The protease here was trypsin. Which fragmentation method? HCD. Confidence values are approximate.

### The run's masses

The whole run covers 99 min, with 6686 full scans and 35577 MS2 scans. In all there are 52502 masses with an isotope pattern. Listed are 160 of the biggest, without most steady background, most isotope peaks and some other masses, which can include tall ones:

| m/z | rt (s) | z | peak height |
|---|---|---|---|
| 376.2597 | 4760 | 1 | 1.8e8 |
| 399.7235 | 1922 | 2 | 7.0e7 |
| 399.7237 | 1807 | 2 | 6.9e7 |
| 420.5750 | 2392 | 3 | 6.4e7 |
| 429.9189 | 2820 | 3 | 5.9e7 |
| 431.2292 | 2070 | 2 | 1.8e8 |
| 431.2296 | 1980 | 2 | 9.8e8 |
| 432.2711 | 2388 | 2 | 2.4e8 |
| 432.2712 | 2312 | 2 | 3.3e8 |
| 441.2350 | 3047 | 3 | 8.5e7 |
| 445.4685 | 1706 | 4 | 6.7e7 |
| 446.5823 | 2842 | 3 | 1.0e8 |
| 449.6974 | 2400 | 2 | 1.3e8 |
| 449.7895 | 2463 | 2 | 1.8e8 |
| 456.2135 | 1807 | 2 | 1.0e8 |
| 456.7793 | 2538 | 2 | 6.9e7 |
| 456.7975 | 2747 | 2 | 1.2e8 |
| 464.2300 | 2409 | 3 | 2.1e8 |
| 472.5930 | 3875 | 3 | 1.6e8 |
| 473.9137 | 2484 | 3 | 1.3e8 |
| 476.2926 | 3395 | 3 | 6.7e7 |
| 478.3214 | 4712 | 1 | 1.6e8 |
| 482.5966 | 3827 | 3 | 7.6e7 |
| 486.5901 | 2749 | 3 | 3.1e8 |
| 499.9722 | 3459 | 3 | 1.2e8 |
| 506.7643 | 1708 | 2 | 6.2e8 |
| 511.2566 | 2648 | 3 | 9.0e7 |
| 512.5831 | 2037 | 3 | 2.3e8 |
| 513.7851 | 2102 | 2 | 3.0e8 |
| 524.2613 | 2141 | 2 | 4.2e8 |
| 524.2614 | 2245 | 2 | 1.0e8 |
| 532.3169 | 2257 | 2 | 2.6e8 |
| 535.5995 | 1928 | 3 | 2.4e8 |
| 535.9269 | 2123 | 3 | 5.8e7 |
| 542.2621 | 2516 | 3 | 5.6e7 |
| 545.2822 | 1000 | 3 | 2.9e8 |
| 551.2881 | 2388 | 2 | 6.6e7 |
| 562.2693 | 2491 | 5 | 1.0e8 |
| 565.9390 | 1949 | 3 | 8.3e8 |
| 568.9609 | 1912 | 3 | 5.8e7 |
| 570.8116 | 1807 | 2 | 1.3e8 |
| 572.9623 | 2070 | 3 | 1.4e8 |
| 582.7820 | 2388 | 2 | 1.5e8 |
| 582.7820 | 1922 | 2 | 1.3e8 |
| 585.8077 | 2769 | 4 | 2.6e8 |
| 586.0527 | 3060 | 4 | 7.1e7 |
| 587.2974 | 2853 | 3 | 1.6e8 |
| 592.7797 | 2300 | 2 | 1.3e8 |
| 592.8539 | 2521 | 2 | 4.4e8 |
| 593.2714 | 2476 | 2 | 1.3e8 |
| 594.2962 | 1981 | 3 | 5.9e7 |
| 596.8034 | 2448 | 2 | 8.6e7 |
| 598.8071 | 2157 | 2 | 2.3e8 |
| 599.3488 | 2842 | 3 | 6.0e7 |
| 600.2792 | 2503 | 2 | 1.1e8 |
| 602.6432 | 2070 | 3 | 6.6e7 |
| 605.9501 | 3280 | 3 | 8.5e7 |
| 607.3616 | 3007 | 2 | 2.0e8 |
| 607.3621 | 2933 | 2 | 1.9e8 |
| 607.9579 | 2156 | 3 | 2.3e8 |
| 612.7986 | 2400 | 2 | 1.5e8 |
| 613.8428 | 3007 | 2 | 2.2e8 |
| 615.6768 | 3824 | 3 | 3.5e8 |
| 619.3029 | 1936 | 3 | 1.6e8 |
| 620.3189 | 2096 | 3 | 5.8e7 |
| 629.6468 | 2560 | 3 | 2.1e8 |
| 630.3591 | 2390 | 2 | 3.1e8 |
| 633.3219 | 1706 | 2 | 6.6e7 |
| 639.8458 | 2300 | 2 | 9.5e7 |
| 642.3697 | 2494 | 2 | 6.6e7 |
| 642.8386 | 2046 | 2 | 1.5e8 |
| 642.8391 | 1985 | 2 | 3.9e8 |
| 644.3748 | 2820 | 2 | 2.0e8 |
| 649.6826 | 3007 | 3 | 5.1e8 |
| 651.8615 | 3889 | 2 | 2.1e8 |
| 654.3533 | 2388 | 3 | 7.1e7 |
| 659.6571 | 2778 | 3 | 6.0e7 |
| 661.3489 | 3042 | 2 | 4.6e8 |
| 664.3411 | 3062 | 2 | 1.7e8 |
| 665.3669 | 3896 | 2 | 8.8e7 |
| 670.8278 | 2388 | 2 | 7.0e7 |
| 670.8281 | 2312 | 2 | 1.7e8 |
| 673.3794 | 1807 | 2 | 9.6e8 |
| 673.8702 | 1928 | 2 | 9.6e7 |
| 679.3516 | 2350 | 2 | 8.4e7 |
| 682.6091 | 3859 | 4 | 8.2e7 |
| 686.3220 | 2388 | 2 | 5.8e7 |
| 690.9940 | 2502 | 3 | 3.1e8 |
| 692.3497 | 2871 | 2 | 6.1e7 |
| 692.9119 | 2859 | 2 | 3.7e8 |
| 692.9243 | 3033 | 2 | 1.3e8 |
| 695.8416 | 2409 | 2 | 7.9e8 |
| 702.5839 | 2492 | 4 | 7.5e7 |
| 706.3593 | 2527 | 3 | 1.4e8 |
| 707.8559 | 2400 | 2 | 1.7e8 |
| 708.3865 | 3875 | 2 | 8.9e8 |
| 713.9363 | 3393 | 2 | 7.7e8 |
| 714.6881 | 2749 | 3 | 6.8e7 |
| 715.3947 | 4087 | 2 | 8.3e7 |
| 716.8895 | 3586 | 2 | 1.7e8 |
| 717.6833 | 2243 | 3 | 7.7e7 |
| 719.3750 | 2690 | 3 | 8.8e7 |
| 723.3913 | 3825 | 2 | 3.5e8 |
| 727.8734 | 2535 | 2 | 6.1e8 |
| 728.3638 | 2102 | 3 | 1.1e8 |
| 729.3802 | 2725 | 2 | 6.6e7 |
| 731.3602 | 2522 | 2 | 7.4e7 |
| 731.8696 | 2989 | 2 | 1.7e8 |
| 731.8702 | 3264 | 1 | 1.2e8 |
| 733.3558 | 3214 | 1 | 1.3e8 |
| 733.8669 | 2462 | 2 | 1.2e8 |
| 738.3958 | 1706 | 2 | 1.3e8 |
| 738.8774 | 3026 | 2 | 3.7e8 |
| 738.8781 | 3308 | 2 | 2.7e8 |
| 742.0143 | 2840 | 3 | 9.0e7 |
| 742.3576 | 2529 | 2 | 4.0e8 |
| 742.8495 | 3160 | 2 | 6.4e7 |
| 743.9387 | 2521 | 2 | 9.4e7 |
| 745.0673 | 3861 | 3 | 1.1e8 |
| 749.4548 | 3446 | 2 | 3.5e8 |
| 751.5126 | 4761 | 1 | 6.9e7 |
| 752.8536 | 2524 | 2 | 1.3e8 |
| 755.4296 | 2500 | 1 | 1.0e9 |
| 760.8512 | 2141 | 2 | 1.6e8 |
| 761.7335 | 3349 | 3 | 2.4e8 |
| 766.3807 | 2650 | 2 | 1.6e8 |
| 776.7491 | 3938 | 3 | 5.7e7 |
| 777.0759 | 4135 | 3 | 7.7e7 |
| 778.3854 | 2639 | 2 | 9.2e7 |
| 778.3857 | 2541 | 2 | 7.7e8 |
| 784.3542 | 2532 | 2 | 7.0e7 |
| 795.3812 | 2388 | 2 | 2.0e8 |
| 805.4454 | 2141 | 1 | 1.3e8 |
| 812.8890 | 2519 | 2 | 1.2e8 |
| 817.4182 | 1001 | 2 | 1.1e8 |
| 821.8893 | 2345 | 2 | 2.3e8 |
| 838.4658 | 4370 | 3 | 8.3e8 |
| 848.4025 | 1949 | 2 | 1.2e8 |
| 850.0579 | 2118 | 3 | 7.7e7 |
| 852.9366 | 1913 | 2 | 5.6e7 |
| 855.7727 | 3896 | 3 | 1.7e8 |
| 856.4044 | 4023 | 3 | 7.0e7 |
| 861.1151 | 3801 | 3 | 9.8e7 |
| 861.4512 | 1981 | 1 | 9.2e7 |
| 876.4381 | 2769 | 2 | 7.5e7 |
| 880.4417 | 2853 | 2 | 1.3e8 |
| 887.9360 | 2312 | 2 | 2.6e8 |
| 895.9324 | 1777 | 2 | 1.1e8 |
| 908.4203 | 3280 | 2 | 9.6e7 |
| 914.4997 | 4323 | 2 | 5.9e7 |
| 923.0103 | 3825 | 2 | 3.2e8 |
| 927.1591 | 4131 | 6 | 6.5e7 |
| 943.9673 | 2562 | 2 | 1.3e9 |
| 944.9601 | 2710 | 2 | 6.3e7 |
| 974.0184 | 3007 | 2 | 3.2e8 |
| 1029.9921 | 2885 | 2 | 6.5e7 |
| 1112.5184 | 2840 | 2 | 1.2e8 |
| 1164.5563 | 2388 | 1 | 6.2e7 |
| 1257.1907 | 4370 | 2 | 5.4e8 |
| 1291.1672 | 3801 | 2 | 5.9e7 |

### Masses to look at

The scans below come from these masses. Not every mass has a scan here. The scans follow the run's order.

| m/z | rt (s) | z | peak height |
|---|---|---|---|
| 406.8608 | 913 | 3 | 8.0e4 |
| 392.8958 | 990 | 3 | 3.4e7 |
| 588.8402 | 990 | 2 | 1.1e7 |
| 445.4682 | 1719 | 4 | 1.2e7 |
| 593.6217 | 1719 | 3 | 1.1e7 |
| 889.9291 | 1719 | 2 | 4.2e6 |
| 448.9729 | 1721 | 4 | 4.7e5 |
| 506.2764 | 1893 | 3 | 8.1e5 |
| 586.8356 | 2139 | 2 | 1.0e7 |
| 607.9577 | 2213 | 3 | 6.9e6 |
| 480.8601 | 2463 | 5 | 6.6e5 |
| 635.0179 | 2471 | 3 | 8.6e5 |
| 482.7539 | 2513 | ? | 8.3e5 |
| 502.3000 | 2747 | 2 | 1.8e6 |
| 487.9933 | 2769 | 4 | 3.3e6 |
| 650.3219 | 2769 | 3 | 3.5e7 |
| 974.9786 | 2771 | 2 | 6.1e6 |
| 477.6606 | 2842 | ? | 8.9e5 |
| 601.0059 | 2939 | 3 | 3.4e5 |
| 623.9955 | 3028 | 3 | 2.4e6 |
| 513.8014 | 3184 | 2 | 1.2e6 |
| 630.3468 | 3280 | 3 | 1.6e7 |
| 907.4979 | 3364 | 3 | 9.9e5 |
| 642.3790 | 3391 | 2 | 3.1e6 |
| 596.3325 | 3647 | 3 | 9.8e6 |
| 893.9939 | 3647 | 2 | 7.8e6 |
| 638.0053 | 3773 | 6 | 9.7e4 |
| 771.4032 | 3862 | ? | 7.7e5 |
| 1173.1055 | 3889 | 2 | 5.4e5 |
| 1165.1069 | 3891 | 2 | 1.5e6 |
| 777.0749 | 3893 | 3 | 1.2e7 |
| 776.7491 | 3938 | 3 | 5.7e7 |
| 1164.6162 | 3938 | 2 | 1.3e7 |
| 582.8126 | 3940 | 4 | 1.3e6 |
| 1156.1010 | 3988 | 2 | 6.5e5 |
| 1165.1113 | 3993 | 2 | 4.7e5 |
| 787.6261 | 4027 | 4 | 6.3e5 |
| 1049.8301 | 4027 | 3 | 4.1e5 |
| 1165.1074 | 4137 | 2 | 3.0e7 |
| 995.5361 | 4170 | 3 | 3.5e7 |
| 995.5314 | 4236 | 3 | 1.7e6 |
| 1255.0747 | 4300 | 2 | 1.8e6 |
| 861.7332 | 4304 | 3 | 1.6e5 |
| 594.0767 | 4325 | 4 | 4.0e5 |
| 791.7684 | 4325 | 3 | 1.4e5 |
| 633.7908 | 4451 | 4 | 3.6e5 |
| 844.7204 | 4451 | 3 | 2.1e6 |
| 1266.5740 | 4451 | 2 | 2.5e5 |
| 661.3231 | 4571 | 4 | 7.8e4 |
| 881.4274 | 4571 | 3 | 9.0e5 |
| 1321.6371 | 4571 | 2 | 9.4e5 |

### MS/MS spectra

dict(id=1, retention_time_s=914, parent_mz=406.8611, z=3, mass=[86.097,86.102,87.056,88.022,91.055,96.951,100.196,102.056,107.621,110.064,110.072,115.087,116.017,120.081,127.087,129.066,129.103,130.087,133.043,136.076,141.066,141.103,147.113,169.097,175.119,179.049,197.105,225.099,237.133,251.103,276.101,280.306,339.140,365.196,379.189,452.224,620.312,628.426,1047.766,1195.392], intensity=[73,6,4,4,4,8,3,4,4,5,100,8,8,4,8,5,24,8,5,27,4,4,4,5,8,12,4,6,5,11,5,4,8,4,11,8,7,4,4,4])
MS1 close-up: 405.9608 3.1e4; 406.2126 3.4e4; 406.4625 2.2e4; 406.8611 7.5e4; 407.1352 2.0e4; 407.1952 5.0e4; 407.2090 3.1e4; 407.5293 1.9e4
Peak assignments:
- 179.049: y1+
- 276.101: y2+
- 225.099: b2+
- 339.140: b3+
- 452.224: b4+
- 620.312: b6+
- 379.189: b7++
- 197.105: a2+
- 141.103: internal-PA-CO
- 169.097: internal-PA
- 237.133: internal-HV
- 86.097: imm(L/I)
- 87.056: imm(N)
- 110.072: imm(H)
- 133.043: imm(C(cam))
ID: HSNIPAHVSPC(cam)
Match confidence: 99%

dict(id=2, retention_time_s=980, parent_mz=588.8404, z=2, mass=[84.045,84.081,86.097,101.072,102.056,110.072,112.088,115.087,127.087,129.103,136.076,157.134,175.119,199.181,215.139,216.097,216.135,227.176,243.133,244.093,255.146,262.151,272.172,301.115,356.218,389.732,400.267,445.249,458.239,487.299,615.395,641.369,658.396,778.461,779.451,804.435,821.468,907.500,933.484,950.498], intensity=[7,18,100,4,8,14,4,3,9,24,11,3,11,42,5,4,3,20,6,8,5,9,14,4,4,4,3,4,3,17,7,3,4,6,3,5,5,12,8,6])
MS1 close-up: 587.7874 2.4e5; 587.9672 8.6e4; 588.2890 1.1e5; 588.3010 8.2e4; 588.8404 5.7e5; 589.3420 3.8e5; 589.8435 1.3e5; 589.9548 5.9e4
Peak assignments:
- 175.119: y1+
- 272.172: y2+
- 400.267: y3+
- 487.299: y4+
- 658.396: y5+
- 821.468: y6+
- 950.498: y7+
- 227.176: b2+
- 356.218: b3+
- 255.146: y2-NH3+
- 641.369: y5-NH3+
- 804.435: y6-NH3+
- 933.484: y7-NH3+
- 199.181: a2+
- 215.139: internal-LE-CO
- 216.135: internal-SK
- 243.133: internal-LE
- 84.045: imm(E-H2O)
- 84.081: imm(K-NH3)
- 86.097: imm(L/I)
- 102.056: imm(E)
- 112.088: imm(R-NH3)
- 136.076: imm(Y)
ID: LLEYK(carb)SKPR
Match confidence: 85%

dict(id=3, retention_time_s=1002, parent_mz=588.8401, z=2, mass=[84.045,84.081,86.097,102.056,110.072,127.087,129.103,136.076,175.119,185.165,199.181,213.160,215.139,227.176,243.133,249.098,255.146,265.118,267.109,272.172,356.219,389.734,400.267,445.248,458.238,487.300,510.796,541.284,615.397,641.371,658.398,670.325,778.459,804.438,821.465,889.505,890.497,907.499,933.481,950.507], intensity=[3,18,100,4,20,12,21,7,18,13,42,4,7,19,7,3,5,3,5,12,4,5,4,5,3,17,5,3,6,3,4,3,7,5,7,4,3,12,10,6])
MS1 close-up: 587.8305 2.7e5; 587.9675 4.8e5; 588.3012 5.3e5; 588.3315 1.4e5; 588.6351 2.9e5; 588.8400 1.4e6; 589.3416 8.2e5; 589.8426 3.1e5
The same precursor as scan 2 and at about the same time. Shared peaks include scan 2's b3+, y1+, y2+, y3+, y4+, y5+, y6+ and y7+.
Peak assignments:
- 175.119: y1+
- 272.172: y2+
- 400.267: y3+
- 487.300: y4+
- 658.398: y5+
- 821.465: y6+
- 950.507: y7+
- 227.176: b2+
- 356.219: b3+
- 255.146: y2-NH3+
- 641.371: y5-NH3+
- 804.438: y6-NH3+
- 933.481: y7-NH3+
- 199.181: a2+
- 215.139: internal-LE-CO
- 243.133: internal-LE
- 84.045: imm(E-H2O)
- 84.081: imm(K-NH3)
- 86.097: imm(L/I)
- 102.056: imm(E)
- 136.076: imm(Y)
ID: LLEYK(carb)SKPR
Match confidence: 85%

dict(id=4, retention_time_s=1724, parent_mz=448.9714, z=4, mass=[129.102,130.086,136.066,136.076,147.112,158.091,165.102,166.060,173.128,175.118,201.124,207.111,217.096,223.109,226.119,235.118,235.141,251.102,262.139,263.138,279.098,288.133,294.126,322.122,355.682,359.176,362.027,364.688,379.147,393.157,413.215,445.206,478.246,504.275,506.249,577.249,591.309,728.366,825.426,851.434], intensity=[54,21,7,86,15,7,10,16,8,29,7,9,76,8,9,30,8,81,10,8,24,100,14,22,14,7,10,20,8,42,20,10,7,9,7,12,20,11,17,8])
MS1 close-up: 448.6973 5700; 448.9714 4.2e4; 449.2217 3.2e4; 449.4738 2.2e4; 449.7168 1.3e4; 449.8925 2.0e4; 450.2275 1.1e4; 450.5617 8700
Peak assignments:
- 147.112: y1+
- 262.139: y2+
- 504.275: y4+
- 591.309: y5+
- 728.366: y6+
- 364.688: y6++
- 825.426: y7+
- 413.215: y7++
- 322.122: b2+
- 393.157: b3+
- 506.249: b4+
- 129.102: y1-H2O+
- 130.086: y1-NH3+
- 355.682: y6-H2O++
- 294.126: a2+
- 478.246: a4+
- 359.176: internal-C(pam)AL
- 445.206: internal-SNKD
- 136.076: imm(Y)
ID: FC(pam)ALIDYAPHSNKDK
Match confidence: 75%

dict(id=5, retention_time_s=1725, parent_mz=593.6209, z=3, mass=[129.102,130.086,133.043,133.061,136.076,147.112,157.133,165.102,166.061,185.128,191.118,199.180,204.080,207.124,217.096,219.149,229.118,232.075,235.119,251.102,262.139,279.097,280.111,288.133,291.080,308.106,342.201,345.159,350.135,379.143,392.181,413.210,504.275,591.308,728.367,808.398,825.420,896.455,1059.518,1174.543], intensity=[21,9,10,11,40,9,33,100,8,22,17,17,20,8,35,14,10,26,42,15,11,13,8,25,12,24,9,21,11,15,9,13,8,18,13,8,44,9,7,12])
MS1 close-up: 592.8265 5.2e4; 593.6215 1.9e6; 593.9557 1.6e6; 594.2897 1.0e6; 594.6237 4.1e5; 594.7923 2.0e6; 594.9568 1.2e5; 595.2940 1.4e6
Peak assignments:
- 147.112: y1+
- 262.139: y2+
- 504.275: y4+
- 591.308: y5+
- 728.367: y6+
- 825.420: y7+
- 413.210: y7++
- 896.455: y8+
- 1059.518: y9+
- 1174.543: y10+
- 308.106: b2+
- 379.143: b3+
- 129.102: y1-H2O+
- 130.086: y1-NH3+
- 808.398: y7-NH3+
- 280.111: a2+
- 342.201: internal-LID
- 345.159: internal-C(cam)AL
- 350.135: internal-DYA
- 392.181: internal-IDY
- 133.043: imm(C(cam))
- 136.076: imm(Y)
ID: FC(cam)ALIDYAPHSNKDK
Match confidence: 99%

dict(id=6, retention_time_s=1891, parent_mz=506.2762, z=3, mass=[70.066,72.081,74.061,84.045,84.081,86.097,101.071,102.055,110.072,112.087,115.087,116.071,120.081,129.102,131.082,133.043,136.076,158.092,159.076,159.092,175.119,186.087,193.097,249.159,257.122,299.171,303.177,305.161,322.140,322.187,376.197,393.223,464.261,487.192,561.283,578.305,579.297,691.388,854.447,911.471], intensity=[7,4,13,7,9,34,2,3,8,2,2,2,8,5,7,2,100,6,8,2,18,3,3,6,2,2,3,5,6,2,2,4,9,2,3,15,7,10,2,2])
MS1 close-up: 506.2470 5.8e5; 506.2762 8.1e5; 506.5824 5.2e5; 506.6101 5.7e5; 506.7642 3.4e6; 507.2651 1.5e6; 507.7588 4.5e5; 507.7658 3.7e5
Peak assignments:
- 175.119: y1+
- 303.177: y2+
- 158.092: y1-NH3+
- 854.447: b8-NH3+
- 72.081: imm(V)
- 74.061: imm(T)
- 84.045: imm(E-H2O)
- 84.081: imm(K-NH3)
- 86.097: imm(L/I)
- 101.071: imm(Q)
- 102.055: imm(E)
- 112.087: imm(R-NH3)
- 133.043: imm(C(cam))
ID: KVIAC(cam)IGETLEQR
Match confidence: 60%

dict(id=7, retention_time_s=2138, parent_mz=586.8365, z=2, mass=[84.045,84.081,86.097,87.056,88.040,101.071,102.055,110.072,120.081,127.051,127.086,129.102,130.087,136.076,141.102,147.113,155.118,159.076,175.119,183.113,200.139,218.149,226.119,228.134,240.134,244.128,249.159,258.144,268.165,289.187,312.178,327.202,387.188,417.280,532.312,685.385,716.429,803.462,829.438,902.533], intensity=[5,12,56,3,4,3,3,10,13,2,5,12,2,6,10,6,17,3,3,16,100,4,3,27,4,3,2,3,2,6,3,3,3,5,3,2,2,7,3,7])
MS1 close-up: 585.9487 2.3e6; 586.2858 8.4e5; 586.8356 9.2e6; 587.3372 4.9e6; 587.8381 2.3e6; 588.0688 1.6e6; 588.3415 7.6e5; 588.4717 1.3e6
Peak assignments: no ion series assigned
ID: no reliable match

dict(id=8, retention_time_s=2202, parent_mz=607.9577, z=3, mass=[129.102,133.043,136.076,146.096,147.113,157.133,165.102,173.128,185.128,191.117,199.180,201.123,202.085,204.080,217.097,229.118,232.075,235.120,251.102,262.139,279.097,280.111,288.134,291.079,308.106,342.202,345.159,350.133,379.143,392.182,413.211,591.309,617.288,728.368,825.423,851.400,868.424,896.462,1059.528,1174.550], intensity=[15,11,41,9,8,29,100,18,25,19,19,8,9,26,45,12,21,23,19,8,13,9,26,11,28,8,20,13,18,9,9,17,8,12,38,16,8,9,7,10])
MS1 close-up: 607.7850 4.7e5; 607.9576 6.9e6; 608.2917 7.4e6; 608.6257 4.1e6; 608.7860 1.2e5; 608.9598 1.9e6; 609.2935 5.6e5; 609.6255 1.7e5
Peak assignments: no ion series assigned
ID: unknown

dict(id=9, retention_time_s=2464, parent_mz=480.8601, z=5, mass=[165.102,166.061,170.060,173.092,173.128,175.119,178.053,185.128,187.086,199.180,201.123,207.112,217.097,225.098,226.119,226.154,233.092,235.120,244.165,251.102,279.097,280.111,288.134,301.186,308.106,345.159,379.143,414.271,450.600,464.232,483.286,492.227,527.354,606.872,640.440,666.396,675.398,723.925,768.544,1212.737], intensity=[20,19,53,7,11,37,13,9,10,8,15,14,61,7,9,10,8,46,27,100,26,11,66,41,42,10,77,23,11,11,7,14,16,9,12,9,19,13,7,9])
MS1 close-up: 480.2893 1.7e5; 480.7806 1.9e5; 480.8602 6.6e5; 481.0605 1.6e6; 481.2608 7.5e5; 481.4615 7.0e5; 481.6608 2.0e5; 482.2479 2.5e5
Compared with scan 5, the neutral mass is about 621.42 Da heavier. The peaks in common include scan 5's b2+ and b3+. Shifted by that mass, divided by the ion's charge: that scan's y5+ to 1212.737 (y11+ here), y7++ to 723.925 (y13++ here).
Peak assignments:
- 244.165: y2+
- 301.186: y3+
- 414.271: y4+
- 527.354: y5+
- 640.440: y6+
- 1212.737: y11+
- 606.872: y11++
- 675.398: y12++
- 450.600: y12+++
- 723.925: y13++
- 308.106: b2+
- 379.143: b3+
- 492.227: b4+
- 226.154: y2-H2O+
- 666.396: y12-H2O++
- 280.111: a2+
- 464.232: a4+
- 345.159: internal-C(cam)AL
ID: FC(cam)ALIDYAPHSNKDKIILGPK
Match confidence: 99%

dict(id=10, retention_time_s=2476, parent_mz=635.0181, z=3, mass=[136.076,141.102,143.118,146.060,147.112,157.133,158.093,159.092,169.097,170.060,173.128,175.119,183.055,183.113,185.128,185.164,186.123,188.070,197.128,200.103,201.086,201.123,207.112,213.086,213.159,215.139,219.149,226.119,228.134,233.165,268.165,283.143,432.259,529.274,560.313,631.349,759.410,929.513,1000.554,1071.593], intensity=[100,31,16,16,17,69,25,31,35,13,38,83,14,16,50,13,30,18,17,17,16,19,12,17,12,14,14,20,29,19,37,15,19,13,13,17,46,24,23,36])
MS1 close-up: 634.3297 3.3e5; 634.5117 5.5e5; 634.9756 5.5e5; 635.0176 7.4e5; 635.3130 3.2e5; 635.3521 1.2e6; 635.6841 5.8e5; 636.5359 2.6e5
Peak assignments:
- 175.119: y1+
- 432.259: y4+
- 560.313: y5+
- 631.349: y6+
- 759.410: y8+
- 929.513: y10+
- 1000.554: y11+
- 1071.593: y12+
- 185.128: b2+
- 158.093: y1-NH3+
- 157.133: a2+
- 200.103: internal-AAG
- 228.134: internal-GIG
ID: IAESFVK(cam)AAGIGAAQAVSR
Match confidence: 35%

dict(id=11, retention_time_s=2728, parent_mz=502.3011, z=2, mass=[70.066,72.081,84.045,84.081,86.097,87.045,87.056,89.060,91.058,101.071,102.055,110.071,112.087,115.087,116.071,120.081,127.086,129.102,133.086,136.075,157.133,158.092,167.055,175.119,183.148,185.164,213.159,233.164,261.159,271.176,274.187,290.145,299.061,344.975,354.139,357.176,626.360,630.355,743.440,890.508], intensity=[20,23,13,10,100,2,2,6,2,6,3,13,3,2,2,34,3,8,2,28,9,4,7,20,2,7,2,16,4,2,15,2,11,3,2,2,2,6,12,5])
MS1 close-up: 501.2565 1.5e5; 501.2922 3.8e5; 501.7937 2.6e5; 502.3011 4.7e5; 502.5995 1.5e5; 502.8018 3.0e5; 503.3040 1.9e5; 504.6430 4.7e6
Peak assignments:
- 175.119: y1+
- 290.145: y2+
- 743.440: y6+
- 890.508: y7+
- 261.159: b2+
- 158.092: y1-NH3+
- 233.164: a2+
- 185.164: internal-LV-CO
- 213.159: internal-LV
- 72.081: imm(V)
- 84.045: imm(Q-NH3)
- 86.097: imm(L/I)
- 101.071: imm(Q)
- 112.087: imm(R-NH3)
- 120.081: imm(F)
ID: LFQLLVDR
Match confidence: 50%
Close rivals: IFLENVIR (25%)

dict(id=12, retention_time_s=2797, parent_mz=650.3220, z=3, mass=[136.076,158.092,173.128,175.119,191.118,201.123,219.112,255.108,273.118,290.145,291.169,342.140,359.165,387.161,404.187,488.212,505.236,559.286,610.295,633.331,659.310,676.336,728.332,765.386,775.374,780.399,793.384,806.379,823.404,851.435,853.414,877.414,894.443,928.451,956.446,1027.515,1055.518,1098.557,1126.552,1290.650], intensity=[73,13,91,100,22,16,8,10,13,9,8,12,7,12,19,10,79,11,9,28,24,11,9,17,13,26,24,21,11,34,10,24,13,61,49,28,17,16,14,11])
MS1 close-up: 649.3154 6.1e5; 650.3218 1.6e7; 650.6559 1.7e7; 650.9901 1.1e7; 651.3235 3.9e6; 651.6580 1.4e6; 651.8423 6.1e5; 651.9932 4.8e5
Peak assignments:
- 175.119: y1+
- 290.145: y2+
- 404.187: y3+
- 505.236: y4+
- 676.336: y5+
- 823.404: y6+
- 894.443: y7+
- 201.123: b2+
- 559.286: b5+
- 793.384: b7+
- 956.446: b8+
- 1055.518: b9+
- 1126.552: b10+
- 158.092: y1-NH3+
- 273.118: y2-NH3+
- 387.161: y3-NH3+
- 488.212: y4-NH3+
- 659.310: y5-NH3+
- 806.379: y6-NH3+
- 877.414: y7-NH3+
- 775.374: b7-H2O+
- 173.128: a2+
- 765.386: a7+
- 928.451: a8+
- 1027.515: a9+
- 1098.557: a10+
- 191.118: internal-AF-CO
- 219.112: internal-AF
- 359.165: internal-SDR
- 136.076: imm(Y)
ID: SLSDRFSYVAFK(carb)TNDR
Match confidence: 90%

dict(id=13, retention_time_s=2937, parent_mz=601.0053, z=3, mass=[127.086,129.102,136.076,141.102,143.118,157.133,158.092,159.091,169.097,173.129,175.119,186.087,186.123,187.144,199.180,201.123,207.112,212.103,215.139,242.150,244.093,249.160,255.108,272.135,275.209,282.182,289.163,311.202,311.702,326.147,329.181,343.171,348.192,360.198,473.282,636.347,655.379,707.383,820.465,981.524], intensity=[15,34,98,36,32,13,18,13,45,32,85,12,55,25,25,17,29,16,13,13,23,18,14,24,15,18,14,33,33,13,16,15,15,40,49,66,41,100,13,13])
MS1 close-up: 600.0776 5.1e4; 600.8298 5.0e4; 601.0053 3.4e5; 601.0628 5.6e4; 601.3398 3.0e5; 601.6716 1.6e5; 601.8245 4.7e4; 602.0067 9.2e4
Peak assignments:
- 175.119: y1+
- 289.163: y2+
- 360.198: y3+
- 473.282: y4+
- 636.347: y5+
- 707.383: y6+
- 820.465: y7+
- 244.093: b3+
- 655.379: b6+
- 981.524: b10+
- 158.092: y1-NH3+
- 272.135: y2-NH3+
- 343.171: y3-NH3+
- 141.102: internal-PA-CO
- 169.097: internal-PA
- 186.087: internal-AN
- 187.144: internal-TI-CO
- 215.139: internal-TI
- 282.182: internal-LPA
- 348.192: internal-IAY
- 136.076: imm(Y)
ID: GDAIK(cam)LPAGTIAYLANR
Match confidence: 70%

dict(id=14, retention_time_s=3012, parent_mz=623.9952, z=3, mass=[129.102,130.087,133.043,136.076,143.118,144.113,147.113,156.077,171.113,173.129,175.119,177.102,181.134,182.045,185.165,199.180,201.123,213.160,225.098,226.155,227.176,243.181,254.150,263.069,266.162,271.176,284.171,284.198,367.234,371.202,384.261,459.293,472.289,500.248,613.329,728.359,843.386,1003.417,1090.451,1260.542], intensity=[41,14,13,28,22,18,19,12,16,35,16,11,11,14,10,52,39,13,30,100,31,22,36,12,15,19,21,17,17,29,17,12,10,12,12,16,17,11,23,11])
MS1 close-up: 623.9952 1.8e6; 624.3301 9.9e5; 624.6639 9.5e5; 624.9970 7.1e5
Peak assignments:
- 147.113: y1+
- 284.171: y2+
- 371.202: y3+
- 500.248: y4+
- 613.329: y5+
- 728.359: y6+
- 843.386: y7+
- 1003.417: y8+
- 1090.451: y9+
- 1260.542: y11+
- 271.176: b2+
- 384.261: b3+
- 129.102: y1-H2O+
- 130.087: y1-NH3+
- 266.162: y2-H2O+
- 177.102: y3-H2O++
- 254.150: b2-NH3+
- 367.234: b3-NH3+
- 144.113: a1+
- 243.181: a2+
- 284.198: internal-LLG
- 133.043: imm(C(cam))
ID: K(carb)VLLLGLSC(cam)DDLESHK
Match confidence: 80%
Close rivals: (carb)-KVLLLGLSC(cam)DDLESHK (5%)

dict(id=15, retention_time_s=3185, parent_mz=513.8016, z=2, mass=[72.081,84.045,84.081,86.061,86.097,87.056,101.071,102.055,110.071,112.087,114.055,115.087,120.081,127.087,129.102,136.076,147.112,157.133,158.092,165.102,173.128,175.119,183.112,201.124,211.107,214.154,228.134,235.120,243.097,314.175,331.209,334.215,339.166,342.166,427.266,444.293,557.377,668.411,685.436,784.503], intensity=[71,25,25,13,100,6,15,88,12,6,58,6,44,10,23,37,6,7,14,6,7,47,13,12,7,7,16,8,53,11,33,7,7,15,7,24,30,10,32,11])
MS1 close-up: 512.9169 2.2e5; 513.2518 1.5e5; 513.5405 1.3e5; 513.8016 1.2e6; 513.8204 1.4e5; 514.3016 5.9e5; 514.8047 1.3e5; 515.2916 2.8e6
Peak assignments:
- 175.119: y1+
- 331.209: y3+
- 444.293: y4+
- 557.377: y5+
- 685.436: y6+
- 784.503: y7+
- 114.055: b1+
- 243.097: b2+
- 342.166: b3+
- 158.092: y1-NH3+
- 427.266: y4-NH3+
- 668.411: y6-NH3+
- 86.061: a1+
- 228.134: internal-VQ
- 72.081: imm(V)
- 84.045: imm(E-H2O)
- 86.097: imm(L/I)
- 101.071: imm(Q)
- 102.055: imm(E)
- 112.087: imm(R-NH3)
ID: (ac)-AEVQLLGVR
Match confidence: 99%

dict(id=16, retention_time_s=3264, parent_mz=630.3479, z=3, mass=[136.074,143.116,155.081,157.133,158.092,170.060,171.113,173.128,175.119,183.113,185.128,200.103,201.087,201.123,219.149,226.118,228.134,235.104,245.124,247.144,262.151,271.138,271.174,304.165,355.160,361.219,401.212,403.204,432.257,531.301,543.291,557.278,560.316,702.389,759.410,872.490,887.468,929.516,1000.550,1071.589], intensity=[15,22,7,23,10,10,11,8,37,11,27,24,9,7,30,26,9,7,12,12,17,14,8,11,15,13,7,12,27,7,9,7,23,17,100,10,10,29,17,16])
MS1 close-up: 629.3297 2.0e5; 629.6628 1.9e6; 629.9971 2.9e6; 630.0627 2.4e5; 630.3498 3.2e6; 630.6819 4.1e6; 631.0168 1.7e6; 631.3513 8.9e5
Peak assignments:
- 175.119: y1+
- 262.151: y2+
- 361.219: y3+
- 432.257: y4+
- 560.316: y5+
- 702.389: y7+
- 759.410: y8+
- 872.490: y9+
- 929.516: y10+
- 1000.550: y11+
- 1071.589: y12+
- 185.128: b2+
- 158.092: y1-NH3+
- 245.124: y2-NH3+
- 543.291: y5-NH3+
- 401.212: b7-NH3++
- 157.133: a2+
- 171.113: internal-GI
- 200.103: internal-AQ
- 201.087: internal-AE
- 219.149: internal-FV-CO
- 228.134: internal-GIG
- 247.144: internal-FV
- 271.138: internal-AAQ
- 271.174: internal-VK(carb)
ID: IAESFVK(carb)AAGIGAAQAVSR
Match confidence: 80%
Close rivals: (carb)-IAESFVKAAGIGAAQAVSR (10%)

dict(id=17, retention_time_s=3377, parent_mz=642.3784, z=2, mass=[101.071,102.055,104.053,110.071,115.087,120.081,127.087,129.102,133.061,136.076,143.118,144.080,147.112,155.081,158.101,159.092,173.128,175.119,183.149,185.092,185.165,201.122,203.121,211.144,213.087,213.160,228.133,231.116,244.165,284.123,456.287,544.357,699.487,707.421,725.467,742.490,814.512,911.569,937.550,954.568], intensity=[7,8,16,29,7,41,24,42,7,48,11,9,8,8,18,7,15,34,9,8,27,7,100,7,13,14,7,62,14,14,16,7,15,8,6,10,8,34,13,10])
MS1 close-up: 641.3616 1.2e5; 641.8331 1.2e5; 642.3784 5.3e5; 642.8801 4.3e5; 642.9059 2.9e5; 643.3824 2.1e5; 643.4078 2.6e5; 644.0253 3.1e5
Peak assignments: no ion series assigned
ID: no confident match

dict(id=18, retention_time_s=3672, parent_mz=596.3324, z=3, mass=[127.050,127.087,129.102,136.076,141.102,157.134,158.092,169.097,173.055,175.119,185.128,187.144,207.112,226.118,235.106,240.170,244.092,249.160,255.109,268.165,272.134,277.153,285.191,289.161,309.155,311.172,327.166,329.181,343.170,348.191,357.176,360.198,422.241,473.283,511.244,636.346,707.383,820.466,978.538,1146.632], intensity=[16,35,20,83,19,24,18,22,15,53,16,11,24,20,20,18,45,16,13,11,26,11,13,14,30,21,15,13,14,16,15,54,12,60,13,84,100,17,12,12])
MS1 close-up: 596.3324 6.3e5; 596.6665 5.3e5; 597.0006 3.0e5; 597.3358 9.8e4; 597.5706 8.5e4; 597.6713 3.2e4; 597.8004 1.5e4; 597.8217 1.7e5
Peak assignments:
- 175.119: y1+
- 289.161: y2+
- 360.198: y3+
- 473.283: y4+
- 636.346: y5+
- 707.383: y6+
- 820.466: y7+
- 978.538: y9+
- 1146.632: y11+
- 173.055: b2+
- 244.092: b3+
- 357.176: b4+
- 158.092: y1-NH3+
- 272.134: y2-NH3+
- 343.170: y3-NH3+
- 329.181: a4+
- 141.102: internal-PA-CO
- 157.134: internal-AI-CO
- 169.097: internal-PA
- 185.128: internal-AI
- 207.112: internal-AY-CO
- 226.118: internal-PAG
- 235.106: internal-AY
- 249.160: internal-YL-CO
- 277.153: internal-YL
- 285.191: internal-IK(carb)
- 327.166: internal-PAGT
- 348.191: internal-IAY
- 136.076: imm(Y)
ID: GDAIK(carb)LPAGTIAYLANR
Match confidence: 90%

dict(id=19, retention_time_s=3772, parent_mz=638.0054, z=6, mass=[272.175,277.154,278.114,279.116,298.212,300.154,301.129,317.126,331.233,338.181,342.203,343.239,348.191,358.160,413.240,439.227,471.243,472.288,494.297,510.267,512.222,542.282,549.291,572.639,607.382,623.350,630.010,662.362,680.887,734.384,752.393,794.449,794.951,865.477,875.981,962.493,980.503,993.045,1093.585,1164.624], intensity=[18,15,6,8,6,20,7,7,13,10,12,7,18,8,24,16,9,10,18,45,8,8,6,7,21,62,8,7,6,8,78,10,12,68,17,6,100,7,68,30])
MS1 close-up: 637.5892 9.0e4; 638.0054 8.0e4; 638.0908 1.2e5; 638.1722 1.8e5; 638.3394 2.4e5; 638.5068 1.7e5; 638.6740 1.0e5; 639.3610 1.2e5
Peak assignments:
- 331.233: y3+
- 494.297: y4+
- 607.382: y5+
- 572.639: b15+++
- 980.503: y17-NH3++
- 272.175: a2+
- 317.126: internal-NAM
- 338.181: internal-SLH
- 348.191: internal-IYA
- 512.222: internal-PHYN
ID: WLK(carb)LSAEHGSLHKNAMFVPHYNLNANSIIYALK
Match confidence: 15%
Close rivals: WLKLSAEHGSLHK(carb)NAMFVPHYNLNANSIIYALK (10%)

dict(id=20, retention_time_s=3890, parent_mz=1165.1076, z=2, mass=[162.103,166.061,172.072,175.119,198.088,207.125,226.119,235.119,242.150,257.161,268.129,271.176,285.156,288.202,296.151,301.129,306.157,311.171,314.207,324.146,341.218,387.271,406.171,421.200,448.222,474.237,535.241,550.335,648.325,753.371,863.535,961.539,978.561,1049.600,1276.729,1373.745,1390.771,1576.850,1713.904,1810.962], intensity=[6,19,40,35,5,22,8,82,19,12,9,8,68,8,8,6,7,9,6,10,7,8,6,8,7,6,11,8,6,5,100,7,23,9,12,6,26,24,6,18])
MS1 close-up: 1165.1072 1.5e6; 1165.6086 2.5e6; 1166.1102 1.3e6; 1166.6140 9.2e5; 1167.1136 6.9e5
Peak assignments:
- 175.119: y1+
- 288.202: y2+
- 387.271: y3+
- 550.335: y4+
- 863.535: y7+
- 978.561: y8+
- 1049.600: y9+
- 1276.729: y11+
- 1390.771: y12+
- 1576.850: y13+
- 1713.904: y14+
- 1810.962: y15+
- 172.072: b2+
- 285.156: b3+
- 448.222: b4+
- 753.371: b7+
- 271.176: y2-NH3+
- 961.539: y8-NH3+
- 1373.745: y12-NH3+
- 268.129: b3-NH3+
- 257.161: a3+
- 207.125: internal-PH-CO
- 235.119: internal-PH
- 296.151: internal-HW-CO
- 301.129: internal-WN
- 306.157: internal-APH
- 314.207: internal-SLL
- 324.146: internal-HW
- 421.200: internal-PHW
- 535.241: internal-PHWN
- 648.325: internal-PHWNI
ID: NGIYAPHWNINAN(deam)SLLYVIR
Match confidence: 99%

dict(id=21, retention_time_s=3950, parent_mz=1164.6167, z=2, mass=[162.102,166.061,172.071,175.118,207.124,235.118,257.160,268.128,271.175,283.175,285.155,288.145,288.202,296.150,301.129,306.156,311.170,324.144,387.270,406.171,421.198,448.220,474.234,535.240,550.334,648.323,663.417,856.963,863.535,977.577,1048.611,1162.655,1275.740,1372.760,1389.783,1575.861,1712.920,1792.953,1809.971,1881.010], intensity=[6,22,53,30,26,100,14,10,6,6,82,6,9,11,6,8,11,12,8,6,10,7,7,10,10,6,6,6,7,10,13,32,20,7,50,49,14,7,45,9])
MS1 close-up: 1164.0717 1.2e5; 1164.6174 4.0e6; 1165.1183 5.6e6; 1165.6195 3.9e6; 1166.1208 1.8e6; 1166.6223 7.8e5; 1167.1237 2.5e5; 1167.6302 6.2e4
Relative to scan 20, this peptide measures about 0.98 Da lighter. Shared peaks include that scan's b2+, b3+, b4+, y1+, y2+, y3+, y4+ and y7+. Shifted by that mass: that scan's y8+ to 977.577, y9+ to 1048.611, y11+ to 1275.740, y12+ to 1389.783, y13+ to 1575.861.
Peak assignments:
- 175.118: y1+
- 288.202: y2+
- 387.270: y3+
- 550.334: y4+
- 663.417: y5+
- 863.535: y7+
- 977.577: y8+
- 1048.611: y9+
- 1162.655: y10+
- 1275.740: y11+
- 1389.783: y12+
- 1575.861: y13+
- 1712.920: y14+
- 856.963: y14++
- 1809.971: y15+
- 1881.010: y16+
- 172.071: b2+
- 285.155: b3+
- 448.220: b4+
- 271.175: y2-NH3+
- 1372.760: y12-NH3+
- 1792.953: y15-NH3+
- 268.128: b3-NH3+
- 257.160: a3+
- 207.124: internal-PH-CO
- 235.118: internal-PH
- 296.150: internal-HW-CO
- 301.129: internal-WN
- 306.156: internal-APH
- 324.144: internal-HW
- 421.198: internal-PHW
- 535.240: internal-PHWN
- 648.323: internal-PHWNI
ID: NGIYAPHWNINANSLLYVIR
Match confidence: 99%

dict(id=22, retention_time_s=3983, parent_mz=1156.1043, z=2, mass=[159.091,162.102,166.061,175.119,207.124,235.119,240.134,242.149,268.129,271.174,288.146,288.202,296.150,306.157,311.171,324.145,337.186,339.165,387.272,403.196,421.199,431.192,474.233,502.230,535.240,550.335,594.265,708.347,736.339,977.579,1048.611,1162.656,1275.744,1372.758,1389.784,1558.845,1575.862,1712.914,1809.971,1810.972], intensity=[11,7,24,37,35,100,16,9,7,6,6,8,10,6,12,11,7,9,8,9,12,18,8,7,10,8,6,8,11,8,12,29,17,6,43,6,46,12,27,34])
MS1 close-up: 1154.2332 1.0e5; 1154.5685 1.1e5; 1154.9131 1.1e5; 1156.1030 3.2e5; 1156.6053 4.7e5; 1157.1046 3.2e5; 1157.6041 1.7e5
Compared with scan 21, the neutral mass is about 17.02 Da lighter. The peaks in common include scan 21's y8+, y9+, y10+, y11+, y12+, y13+, y14+ and y15+. Shifted by that mass: scan 21's b3+ to 268.129, b4+ to 431.192.
Peak assignments:
- 175.119: y1+
- 288.202: y2+
- 387.272: y3+
- 550.335: y4+
- 977.579: y8+
- 1048.611: y9+
- 1162.656: y10+
- 1275.744: y11+
- 1389.784: y12+
- 1575.862: y13+
- 1712.914: y14+
- 1809.971: y15+
- 268.129: b3+
- 431.192: b4+
- 502.230: b5+
- 736.339: b7+
- 271.174: y2-NH3+
- 1372.758: y12-NH3+
- 1558.845: y13-NH3+
- 240.134: a3+
- 403.196: a4+
- 474.233: a5+
- 708.347: a7+
- 207.124: internal-PH-CO
- 235.119: internal-PH
- 296.150: internal-HW-CO
- 306.157: internal-APH
- 324.145: internal-HW
- 421.199: internal-PHW
- 535.240: internal-PHWN
- 159.091: imm(W)
- 1810.972: y15+ M+1
ID: N(-nh3)GIYAPHWNINANSLLYVIR
Match confidence: 70%

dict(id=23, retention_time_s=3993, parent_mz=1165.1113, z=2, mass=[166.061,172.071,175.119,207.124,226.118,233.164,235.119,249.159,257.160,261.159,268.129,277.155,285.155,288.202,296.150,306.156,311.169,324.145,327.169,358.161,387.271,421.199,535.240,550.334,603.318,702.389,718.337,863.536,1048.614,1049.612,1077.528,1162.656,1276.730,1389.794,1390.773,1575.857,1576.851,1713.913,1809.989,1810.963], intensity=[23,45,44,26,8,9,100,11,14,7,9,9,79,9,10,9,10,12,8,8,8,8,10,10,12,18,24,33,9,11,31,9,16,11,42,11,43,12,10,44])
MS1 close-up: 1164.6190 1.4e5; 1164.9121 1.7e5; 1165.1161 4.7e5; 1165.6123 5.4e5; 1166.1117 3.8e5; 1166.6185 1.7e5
Peak assignments:
- 175.119: y1+
- 288.202: y2+
- 387.271: y3+
- 550.334: y4+
- 863.536: y7+
- 1048.614: y9+
- 1276.730: y11+
- 1390.773: y12+
- 1576.851: y13+
- 1713.913: y14+
- 1810.963: y15+
- 172.071: b2+
- 285.155: b3+
- 268.129: b3-NH3+
- 257.160: a3+
- 207.124: internal-PH-CO
- 235.119: internal-PH
- 249.159: internal-IY-CO
- 277.155: internal-IY
- 296.150: internal-HW-CO
- 306.156: internal-APH
- 324.145: internal-HW
- 421.199: internal-PHW
- 535.240: internal-PHWN
- 1049.612: y9+ M+1
ID: NGIYAPHWNIN(deam)ANSLLYVIR
Match confidence: 40%
Close rivals: NGIYAPHWNINAN(deam)SLLYVIR (20%); NGIYAPHWN(deam)INANSLLYVIR (10%)

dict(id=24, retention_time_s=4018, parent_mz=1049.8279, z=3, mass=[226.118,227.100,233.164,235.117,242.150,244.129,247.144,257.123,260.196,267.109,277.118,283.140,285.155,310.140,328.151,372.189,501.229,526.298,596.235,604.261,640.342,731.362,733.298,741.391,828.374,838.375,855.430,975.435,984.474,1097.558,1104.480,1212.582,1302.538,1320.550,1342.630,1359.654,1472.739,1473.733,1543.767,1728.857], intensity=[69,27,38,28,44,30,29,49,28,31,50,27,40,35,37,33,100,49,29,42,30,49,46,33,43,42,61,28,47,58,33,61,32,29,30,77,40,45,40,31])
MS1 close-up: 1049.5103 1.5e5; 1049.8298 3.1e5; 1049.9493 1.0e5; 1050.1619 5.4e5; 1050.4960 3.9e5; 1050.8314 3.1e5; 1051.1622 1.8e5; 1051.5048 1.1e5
Peak assignments:
- 260.196: y2+
- 526.298: y4+
- 640.342: y5+
- 741.391: y6+
- 855.430: y7+
- 984.474: y8+
- 1097.558: y9+
- 1212.582: y10+
- 1359.654: y11+
- 1472.739: y12+
- 1543.767: y13+
- 1728.857: y15+
- 244.129: b2+
- 372.189: b4+
- 501.229: b5+
- 828.374: b8+
- 975.435: b9+
- 1104.480: b10+
- 1320.550: b12+
- 838.375: b16++
- 1342.630: y11-NH3+
- 226.118: b2-H2O+
- 227.100: b2-NH3+
- 283.140: b3-H2O+
- 1302.538: b12-H2O+
- 257.123: internal-GQA
- 267.109: internal-HE
- 277.118: internal-EF
- 285.155: internal-VGQ
- 310.140: internal-EPT-H2O
- 328.151: internal-EPT
- 604.261: internal-PTEFE
- 1473.733: y12+ M+1
ID: DKGAEPTEFEESVGQALFDLENTNHELK
Match confidence: 99%

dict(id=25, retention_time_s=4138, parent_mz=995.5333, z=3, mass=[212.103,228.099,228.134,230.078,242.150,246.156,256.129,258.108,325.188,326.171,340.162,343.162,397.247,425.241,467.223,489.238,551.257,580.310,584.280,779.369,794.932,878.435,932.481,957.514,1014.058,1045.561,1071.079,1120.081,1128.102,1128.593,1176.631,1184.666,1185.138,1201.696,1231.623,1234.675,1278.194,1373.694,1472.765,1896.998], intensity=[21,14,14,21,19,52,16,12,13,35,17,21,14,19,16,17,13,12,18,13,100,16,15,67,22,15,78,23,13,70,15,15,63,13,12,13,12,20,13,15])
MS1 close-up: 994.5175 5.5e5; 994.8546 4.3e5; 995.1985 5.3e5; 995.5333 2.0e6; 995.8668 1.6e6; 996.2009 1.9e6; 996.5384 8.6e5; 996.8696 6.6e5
Peak assignments:
- 246.156: y2+
- 489.238: y4+
- 794.932: y14++
- 957.514: y17++
- 1014.058: y18++
- 1071.079: y19++
- 1128.593: y20++
- 1185.138: y21++
- 1234.675: y22++
- 1278.194: y23++
- 242.150: b3+
- 1231.623: y10-NH3+
- 1373.694: y12-NH3+
- 1472.765: y13-NH3+
- 1896.998: y17-NH3+
- 1120.081: y20-NH3++
- 1176.631: y21-NH3++
- 325.188: b4-H2O+
- 228.134: internal-NL
- 230.078: internal-N(deam)N
- 326.171: internal-PLD
- 343.162: internal-IN(deam)N
- 425.241: internal-PLDV
ID: LAGTSSVIN(deam)NLPLDVVAATFNLQRNEAR
Match confidence: 85%

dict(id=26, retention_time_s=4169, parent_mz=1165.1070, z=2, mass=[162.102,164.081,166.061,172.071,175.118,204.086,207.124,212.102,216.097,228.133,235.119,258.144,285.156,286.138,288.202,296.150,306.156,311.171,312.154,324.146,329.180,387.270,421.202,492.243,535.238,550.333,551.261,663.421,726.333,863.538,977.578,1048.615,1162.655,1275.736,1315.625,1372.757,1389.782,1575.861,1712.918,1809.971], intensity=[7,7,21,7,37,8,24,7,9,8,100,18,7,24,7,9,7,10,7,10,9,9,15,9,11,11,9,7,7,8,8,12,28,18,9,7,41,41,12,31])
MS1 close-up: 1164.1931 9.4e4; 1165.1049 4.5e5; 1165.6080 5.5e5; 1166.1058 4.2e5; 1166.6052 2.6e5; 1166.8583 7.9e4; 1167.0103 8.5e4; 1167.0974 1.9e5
Same precursor as scan 20, but 5 min later. A modification may sit on another residue here, which would move the fragments between the two sites. Recurring here: that scan's y1+, y2+, y3+, y4+ and y7+.
Peak assignments:
- 175.118: y1+
- 288.202: y2+
- 387.270: y3+
- 550.333: y4+
- 663.421: y5+
- 863.538: y7+
- 977.578: y8+
- 1048.615: y9+
- 1162.655: y10+
- 1275.736: y11+
- 1389.782: y12+
- 1575.861: y13+
- 1712.918: y14+
- 1809.971: y15+
- 286.138: b3+
- 1372.757: y12-NH3+
- 258.144: a3+
- 207.124: internal-PH-CO
- 228.133: internal-NI
- 235.119: internal-PH
- 296.150: internal-HW-CO
- 306.156: internal-APH
- 324.146: internal-HW
- 535.238: internal-PHWN
ID: N(deam)GIYAPHWNINANSLLYVIR
Match confidence: 75%

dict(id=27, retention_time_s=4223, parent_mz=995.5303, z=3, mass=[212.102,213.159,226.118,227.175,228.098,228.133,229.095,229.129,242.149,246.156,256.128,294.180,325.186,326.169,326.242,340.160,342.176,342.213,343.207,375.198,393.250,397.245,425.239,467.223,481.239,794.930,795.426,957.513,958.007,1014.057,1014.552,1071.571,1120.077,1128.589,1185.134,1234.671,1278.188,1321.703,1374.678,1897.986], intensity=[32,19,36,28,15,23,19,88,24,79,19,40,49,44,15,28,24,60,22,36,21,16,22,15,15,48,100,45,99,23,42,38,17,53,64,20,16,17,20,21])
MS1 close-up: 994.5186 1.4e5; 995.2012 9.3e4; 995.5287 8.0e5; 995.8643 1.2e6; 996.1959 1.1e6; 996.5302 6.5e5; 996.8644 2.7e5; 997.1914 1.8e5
The same precursor as scan 25. A modification may sit on another residue here, which would move the fragments between the two sites. Recurring here: that scan's b3+, y2+, y20++, y21++, y22++ and y23++.
Peak assignments:
- 246.156: y2+
- 375.198: y3+
- 795.426: y14++
- 958.007: y17++
- 1014.552: y18++
- 1071.571: y19++
- 1128.589: y20++
- 1185.134: y21++
- 1234.671: y22++
- 1278.188: y23++
- 1321.703: y24++
- 242.149: b3+
- 957.513: b10+
- 229.129: y2-NH3+
- 1374.678: y12-NH3+
- 1897.986: y17-NH3+
- 1120.077: y20-NH3++
- 325.186: b4-H2O+
- 213.159: internal-VI
- 228.133: internal-IN
- 229.095: internal-NN
- 342.176: internal-INN
- 425.239: internal-PLDV
ID: LAGTSSVINNLPLDVVAATFNLQRN(deam)EAR
Match confidence: 50%
Close rivals: LAGTSSVINNLPLDVVAATFN(deam)LQRNEAR (20%); LAGTSSVINNLPLDVVAATFNLQ(deam)RNEAR (15%)

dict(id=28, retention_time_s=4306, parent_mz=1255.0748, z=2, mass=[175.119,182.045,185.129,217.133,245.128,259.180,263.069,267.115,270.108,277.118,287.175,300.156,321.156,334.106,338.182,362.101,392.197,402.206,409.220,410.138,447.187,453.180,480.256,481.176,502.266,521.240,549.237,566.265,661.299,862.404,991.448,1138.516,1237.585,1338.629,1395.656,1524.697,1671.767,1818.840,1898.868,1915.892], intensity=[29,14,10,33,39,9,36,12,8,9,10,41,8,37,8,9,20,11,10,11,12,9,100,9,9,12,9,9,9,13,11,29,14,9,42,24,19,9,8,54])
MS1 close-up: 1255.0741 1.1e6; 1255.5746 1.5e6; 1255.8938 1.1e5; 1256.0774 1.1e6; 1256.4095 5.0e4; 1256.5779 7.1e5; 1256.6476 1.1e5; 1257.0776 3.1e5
Peak assignments:
- 175.119: y1+
- 338.182: y2+
- 409.220: y3+
- 480.256: y4+
- 862.404: y8+
- 991.448: y9+
- 1138.516: y10+
- 1237.585: y11+
- 1338.629: y12+
- 1395.656: y13+
- 1524.697: y14+
- 1671.767: y15+
- 1818.840: y16+
- 1915.892: y17+
- 185.129: b2+
- 300.156: b3+
- 447.187: b4+
- 321.156: y2-NH3+
- 392.197: y3-NH3+
- 1898.868: y17-NH3+
- 217.133: internal-FP-CO
- 245.128: internal-FP
- 263.069: internal-DM(ox)
- 277.118: internal-FE
- 334.106: internal-ADM(ox)
- 410.138: internal-DM(ox)F
- 481.176: internal-ADM(ox)F
- 521.240: internal-PFFE
ID: IADM(ox)FPFFEGTVFEN(-nh3)GIDAAYR
Match confidence: 70%

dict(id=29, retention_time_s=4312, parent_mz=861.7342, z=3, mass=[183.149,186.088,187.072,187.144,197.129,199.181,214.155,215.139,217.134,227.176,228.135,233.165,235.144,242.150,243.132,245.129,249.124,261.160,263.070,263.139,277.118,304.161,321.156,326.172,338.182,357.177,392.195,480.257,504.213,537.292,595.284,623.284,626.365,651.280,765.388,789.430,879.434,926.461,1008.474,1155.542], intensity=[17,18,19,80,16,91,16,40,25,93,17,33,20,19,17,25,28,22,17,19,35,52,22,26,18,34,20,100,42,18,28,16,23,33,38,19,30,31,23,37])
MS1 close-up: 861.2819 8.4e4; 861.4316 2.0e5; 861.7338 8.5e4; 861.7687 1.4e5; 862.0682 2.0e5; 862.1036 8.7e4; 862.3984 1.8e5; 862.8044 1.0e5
Peak assignments:
- 338.182: y2+
- 480.257: y4+
- 595.284: y5+
- 765.388: y7+
- 879.434: y8+
- 1008.474: y9+
- 1155.542: y10+
- 242.150: b2+
- 357.177: b3+
- 504.213: b4+
- 651.280: b5+
- 321.156: y2-NH3+
- 392.195: y3-NH3+
- 214.155: a2+
- 623.284: a5+
ID: (cam)-IADM(ox)FPFFEGTVFENGIDAAYR
Match confidence: 75%

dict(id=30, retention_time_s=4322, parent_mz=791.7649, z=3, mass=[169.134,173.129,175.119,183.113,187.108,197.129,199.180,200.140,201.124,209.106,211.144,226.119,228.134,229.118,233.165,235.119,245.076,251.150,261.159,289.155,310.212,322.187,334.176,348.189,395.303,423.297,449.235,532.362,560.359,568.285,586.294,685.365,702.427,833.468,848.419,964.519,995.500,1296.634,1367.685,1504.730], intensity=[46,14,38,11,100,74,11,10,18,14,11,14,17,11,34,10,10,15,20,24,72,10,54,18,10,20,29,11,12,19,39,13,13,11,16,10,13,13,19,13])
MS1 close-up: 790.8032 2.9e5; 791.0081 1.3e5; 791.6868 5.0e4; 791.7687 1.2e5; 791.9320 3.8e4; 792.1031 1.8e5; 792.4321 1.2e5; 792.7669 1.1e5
Peak assignments:
- 348.189: y4+
- 449.235: y5+
- 586.294: y6+
- 685.365: y7+
- 848.419: y8+
- 995.500: y9+
- 1296.634: y12+
- 1367.685: y13+
- 1504.730: y14+
- 187.108: b2+
- 334.176: b3+
- 568.285: y6-H2O+
- 310.212: internal-LPV
- 322.187: internal-LHA
- 423.297: internal-LPVL
- 560.359: internal-PVLLH
ID: SVFLPVLLHAAMVFYVHTGSGK
Match confidence: 99%

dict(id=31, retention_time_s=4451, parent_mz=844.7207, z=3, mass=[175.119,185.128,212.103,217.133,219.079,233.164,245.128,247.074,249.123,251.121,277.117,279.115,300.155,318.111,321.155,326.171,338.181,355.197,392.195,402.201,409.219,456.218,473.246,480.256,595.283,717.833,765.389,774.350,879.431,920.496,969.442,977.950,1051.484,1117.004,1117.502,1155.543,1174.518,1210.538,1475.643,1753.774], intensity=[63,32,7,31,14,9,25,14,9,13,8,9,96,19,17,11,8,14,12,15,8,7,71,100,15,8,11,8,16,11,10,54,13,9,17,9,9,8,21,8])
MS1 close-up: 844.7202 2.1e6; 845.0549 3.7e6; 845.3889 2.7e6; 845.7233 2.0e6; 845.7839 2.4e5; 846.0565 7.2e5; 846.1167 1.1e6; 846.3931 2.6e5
Peak assignments:
- 175.119: y1+
- 338.181: y2+
- 409.219: y3+
- 480.256: y4+
- 595.283: y5+
- 765.389: y7+
- 879.431: y8+
- 1155.543: y10+
- 977.950: y17++
- 1051.484: y18++
- 1117.004: y19++
- 1174.518: y20++
- 185.128: b2+
- 300.155: b3+
- 321.155: y2-NH3+
- 392.195: y3-NH3+
- 217.133: internal-FP-CO
- 219.079: internal-DM-CO
- 245.128: internal-FP
- 247.074: internal-DM
- 249.123: internal-FE-CO
- 251.121: internal-MF-CO
- 277.117: internal-FE
- 279.115: internal-MF
- 318.111: internal-ADM
- 1117.502: y19++ M+1
ID: IADMFPFFEGTVFENGIDAAYR with a sodium ion in place of a proton (+21.982 Da); the site is not settled
Match confidence: 90%

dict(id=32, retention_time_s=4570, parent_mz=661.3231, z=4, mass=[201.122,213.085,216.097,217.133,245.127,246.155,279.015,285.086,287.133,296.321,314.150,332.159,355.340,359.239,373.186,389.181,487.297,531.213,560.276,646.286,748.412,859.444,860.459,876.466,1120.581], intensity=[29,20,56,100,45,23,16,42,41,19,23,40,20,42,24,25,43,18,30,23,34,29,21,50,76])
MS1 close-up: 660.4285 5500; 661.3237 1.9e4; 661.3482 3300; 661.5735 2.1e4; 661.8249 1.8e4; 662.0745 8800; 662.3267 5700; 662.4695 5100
Peak assignments:
- 246.155: y2+
- 359.239: y3+
- 487.297: y4+
- 748.412: y6+
- 876.466: y7+
- 1120.581: y9+
- 216.097: b2+
- 287.133: b3+
- 646.286: b6+
- 859.444: y7-NH3+
- 531.213: b5-H2O+
- 201.122: internal-SL
- 213.085: internal-DP
- 217.133: internal-PF-CO
- 245.127: internal-PF
- 314.150: internal-PFS-H2O
- 332.159: internal-PFS
- 373.186: internal-PFQ
ID: TNAFDPFSLDLWDPFQNFQLAR
Match confidence: 90%

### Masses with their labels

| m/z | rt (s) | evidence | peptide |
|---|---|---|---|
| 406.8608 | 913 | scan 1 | HSNIPAHVSPC(cam) |
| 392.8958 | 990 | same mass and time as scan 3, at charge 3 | LLEYK(carb)SKPR |
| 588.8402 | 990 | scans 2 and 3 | LLEYK(carb)SKPR |
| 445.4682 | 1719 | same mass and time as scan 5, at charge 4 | FC(cam)ALIDYAPHSNKDK |
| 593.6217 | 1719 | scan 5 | FC(cam)ALIDYAPHSNKDK |
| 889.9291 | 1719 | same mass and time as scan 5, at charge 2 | FC(cam)ALIDYAPHSNKDK |
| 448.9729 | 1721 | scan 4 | FC(pam)ALIDYAPHSNKDK (uncertain) |
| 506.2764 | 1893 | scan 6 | KVIAC(cam)IGETLEQR (uncertain) |
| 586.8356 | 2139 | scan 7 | unknown |
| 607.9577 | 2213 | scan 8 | unknown |
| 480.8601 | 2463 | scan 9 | FC(cam)ALIDYAPHSNKDKIILGPK |
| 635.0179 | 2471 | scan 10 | IAESFVK(cam)AAGIGAAQAVSR (only a guess) |
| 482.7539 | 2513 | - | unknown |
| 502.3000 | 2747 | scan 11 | LFQLLVDR (uncertain) |
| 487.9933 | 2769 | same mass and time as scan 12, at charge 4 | SLSDRFSYVAFK(carb)TNDR |
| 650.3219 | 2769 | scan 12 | SLSDRFSYVAFK(carb)TNDR |
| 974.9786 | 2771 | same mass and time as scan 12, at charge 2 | SLSDRFSYVAFK(carb)TNDR |
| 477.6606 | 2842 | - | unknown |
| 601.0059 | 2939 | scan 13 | GDAIK(cam)LPAGTIAYLANR (uncertain) |
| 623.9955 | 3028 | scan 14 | K(carb)VLLLGLSC(cam)DDLESHK (site uncertain) |
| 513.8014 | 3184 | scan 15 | (ac)-AEVQLLGVR |
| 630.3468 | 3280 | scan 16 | IAESFVK(carb)AAGIGAAQAVSR (site uncertain) |
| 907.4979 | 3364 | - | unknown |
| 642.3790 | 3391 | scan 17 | unknown |
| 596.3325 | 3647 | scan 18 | GDAIK(carb)LPAGTIAYLANR |
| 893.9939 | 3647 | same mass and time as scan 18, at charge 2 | GDAIK(carb)LPAGTIAYLANR |
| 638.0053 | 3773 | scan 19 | WLK(carb)LSAEHGSLHKNAMFVPHYNLNANSIIYALK (only a guess) |
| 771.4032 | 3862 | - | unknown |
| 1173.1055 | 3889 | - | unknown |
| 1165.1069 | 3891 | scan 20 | NGIYAPHWNINAN(deam)SLLYVIR |
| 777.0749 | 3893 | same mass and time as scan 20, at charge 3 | NGIYAPHWNINAN(deam)SLLYVIR |
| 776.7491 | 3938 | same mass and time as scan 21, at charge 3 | NGIYAPHWNINANSLLYVIR |
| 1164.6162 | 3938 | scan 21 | NGIYAPHWNINANSLLYVIR |
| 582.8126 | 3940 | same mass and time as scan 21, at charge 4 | NGIYAPHWNINANSLLYVIR |
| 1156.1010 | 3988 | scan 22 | N(-nh3)GIYAPHWNINANSLLYVIR (uncertain) |
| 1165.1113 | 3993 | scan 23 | NGIYAPHWNIN(deam)ANSLLYVIR (only a guess) |
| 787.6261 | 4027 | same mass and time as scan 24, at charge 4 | DKGAEPTEFEESVGQALFDLENTNHELK |
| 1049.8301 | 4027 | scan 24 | DKGAEPTEFEESVGQALFDLENTNHELK |
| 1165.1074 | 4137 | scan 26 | N(deam)GIYAPHWNINANSLLYVIR (uncertain) |
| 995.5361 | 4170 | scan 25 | LAGTSSVIN(deam)NLPLDVVAATFNLQRNEAR |
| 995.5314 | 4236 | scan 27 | LAGTSSVINNLPLDVVAATFNLQRN(deam)EAR (site uncertain) |
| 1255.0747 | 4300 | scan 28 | IADM(ox)FPFFEGTVFEN(-nh3)GIDAAYR (uncertain) |
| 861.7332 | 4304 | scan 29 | (cam)-IADM(ox)FPFFEGTVFENGIDAAYR (uncertain) |
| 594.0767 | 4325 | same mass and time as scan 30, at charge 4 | SVFLPVLLHAAMVFYVHTGSGK |
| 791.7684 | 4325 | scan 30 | SVFLPVLLHAAMVFYVHTGSGK |
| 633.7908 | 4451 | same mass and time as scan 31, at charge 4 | IADMFPFFEGTVFENGIDAAYR and a sodium ion in place of a proton (+21.982 Da), position not fixed by the fragments |
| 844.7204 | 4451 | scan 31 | IADMFPFFEGTVFENGIDAAYR and a sodium ion in place of a proton (+21.982 Da), position not fixed by the fragments |
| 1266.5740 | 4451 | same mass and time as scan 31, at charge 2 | IADMFPFFEGTVFENGIDAAYR with a sodium ion in place of a proton (+21.982 Da); the site is not settled |
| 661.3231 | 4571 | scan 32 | TNAFDPFSLDLWDPFQNFQLAR |
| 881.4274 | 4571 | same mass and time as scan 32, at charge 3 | TNAFDPFSLDLWDPFQNFQLAR |
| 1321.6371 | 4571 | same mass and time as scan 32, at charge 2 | TNAFDPFSLDLWDPFQNFQLAR |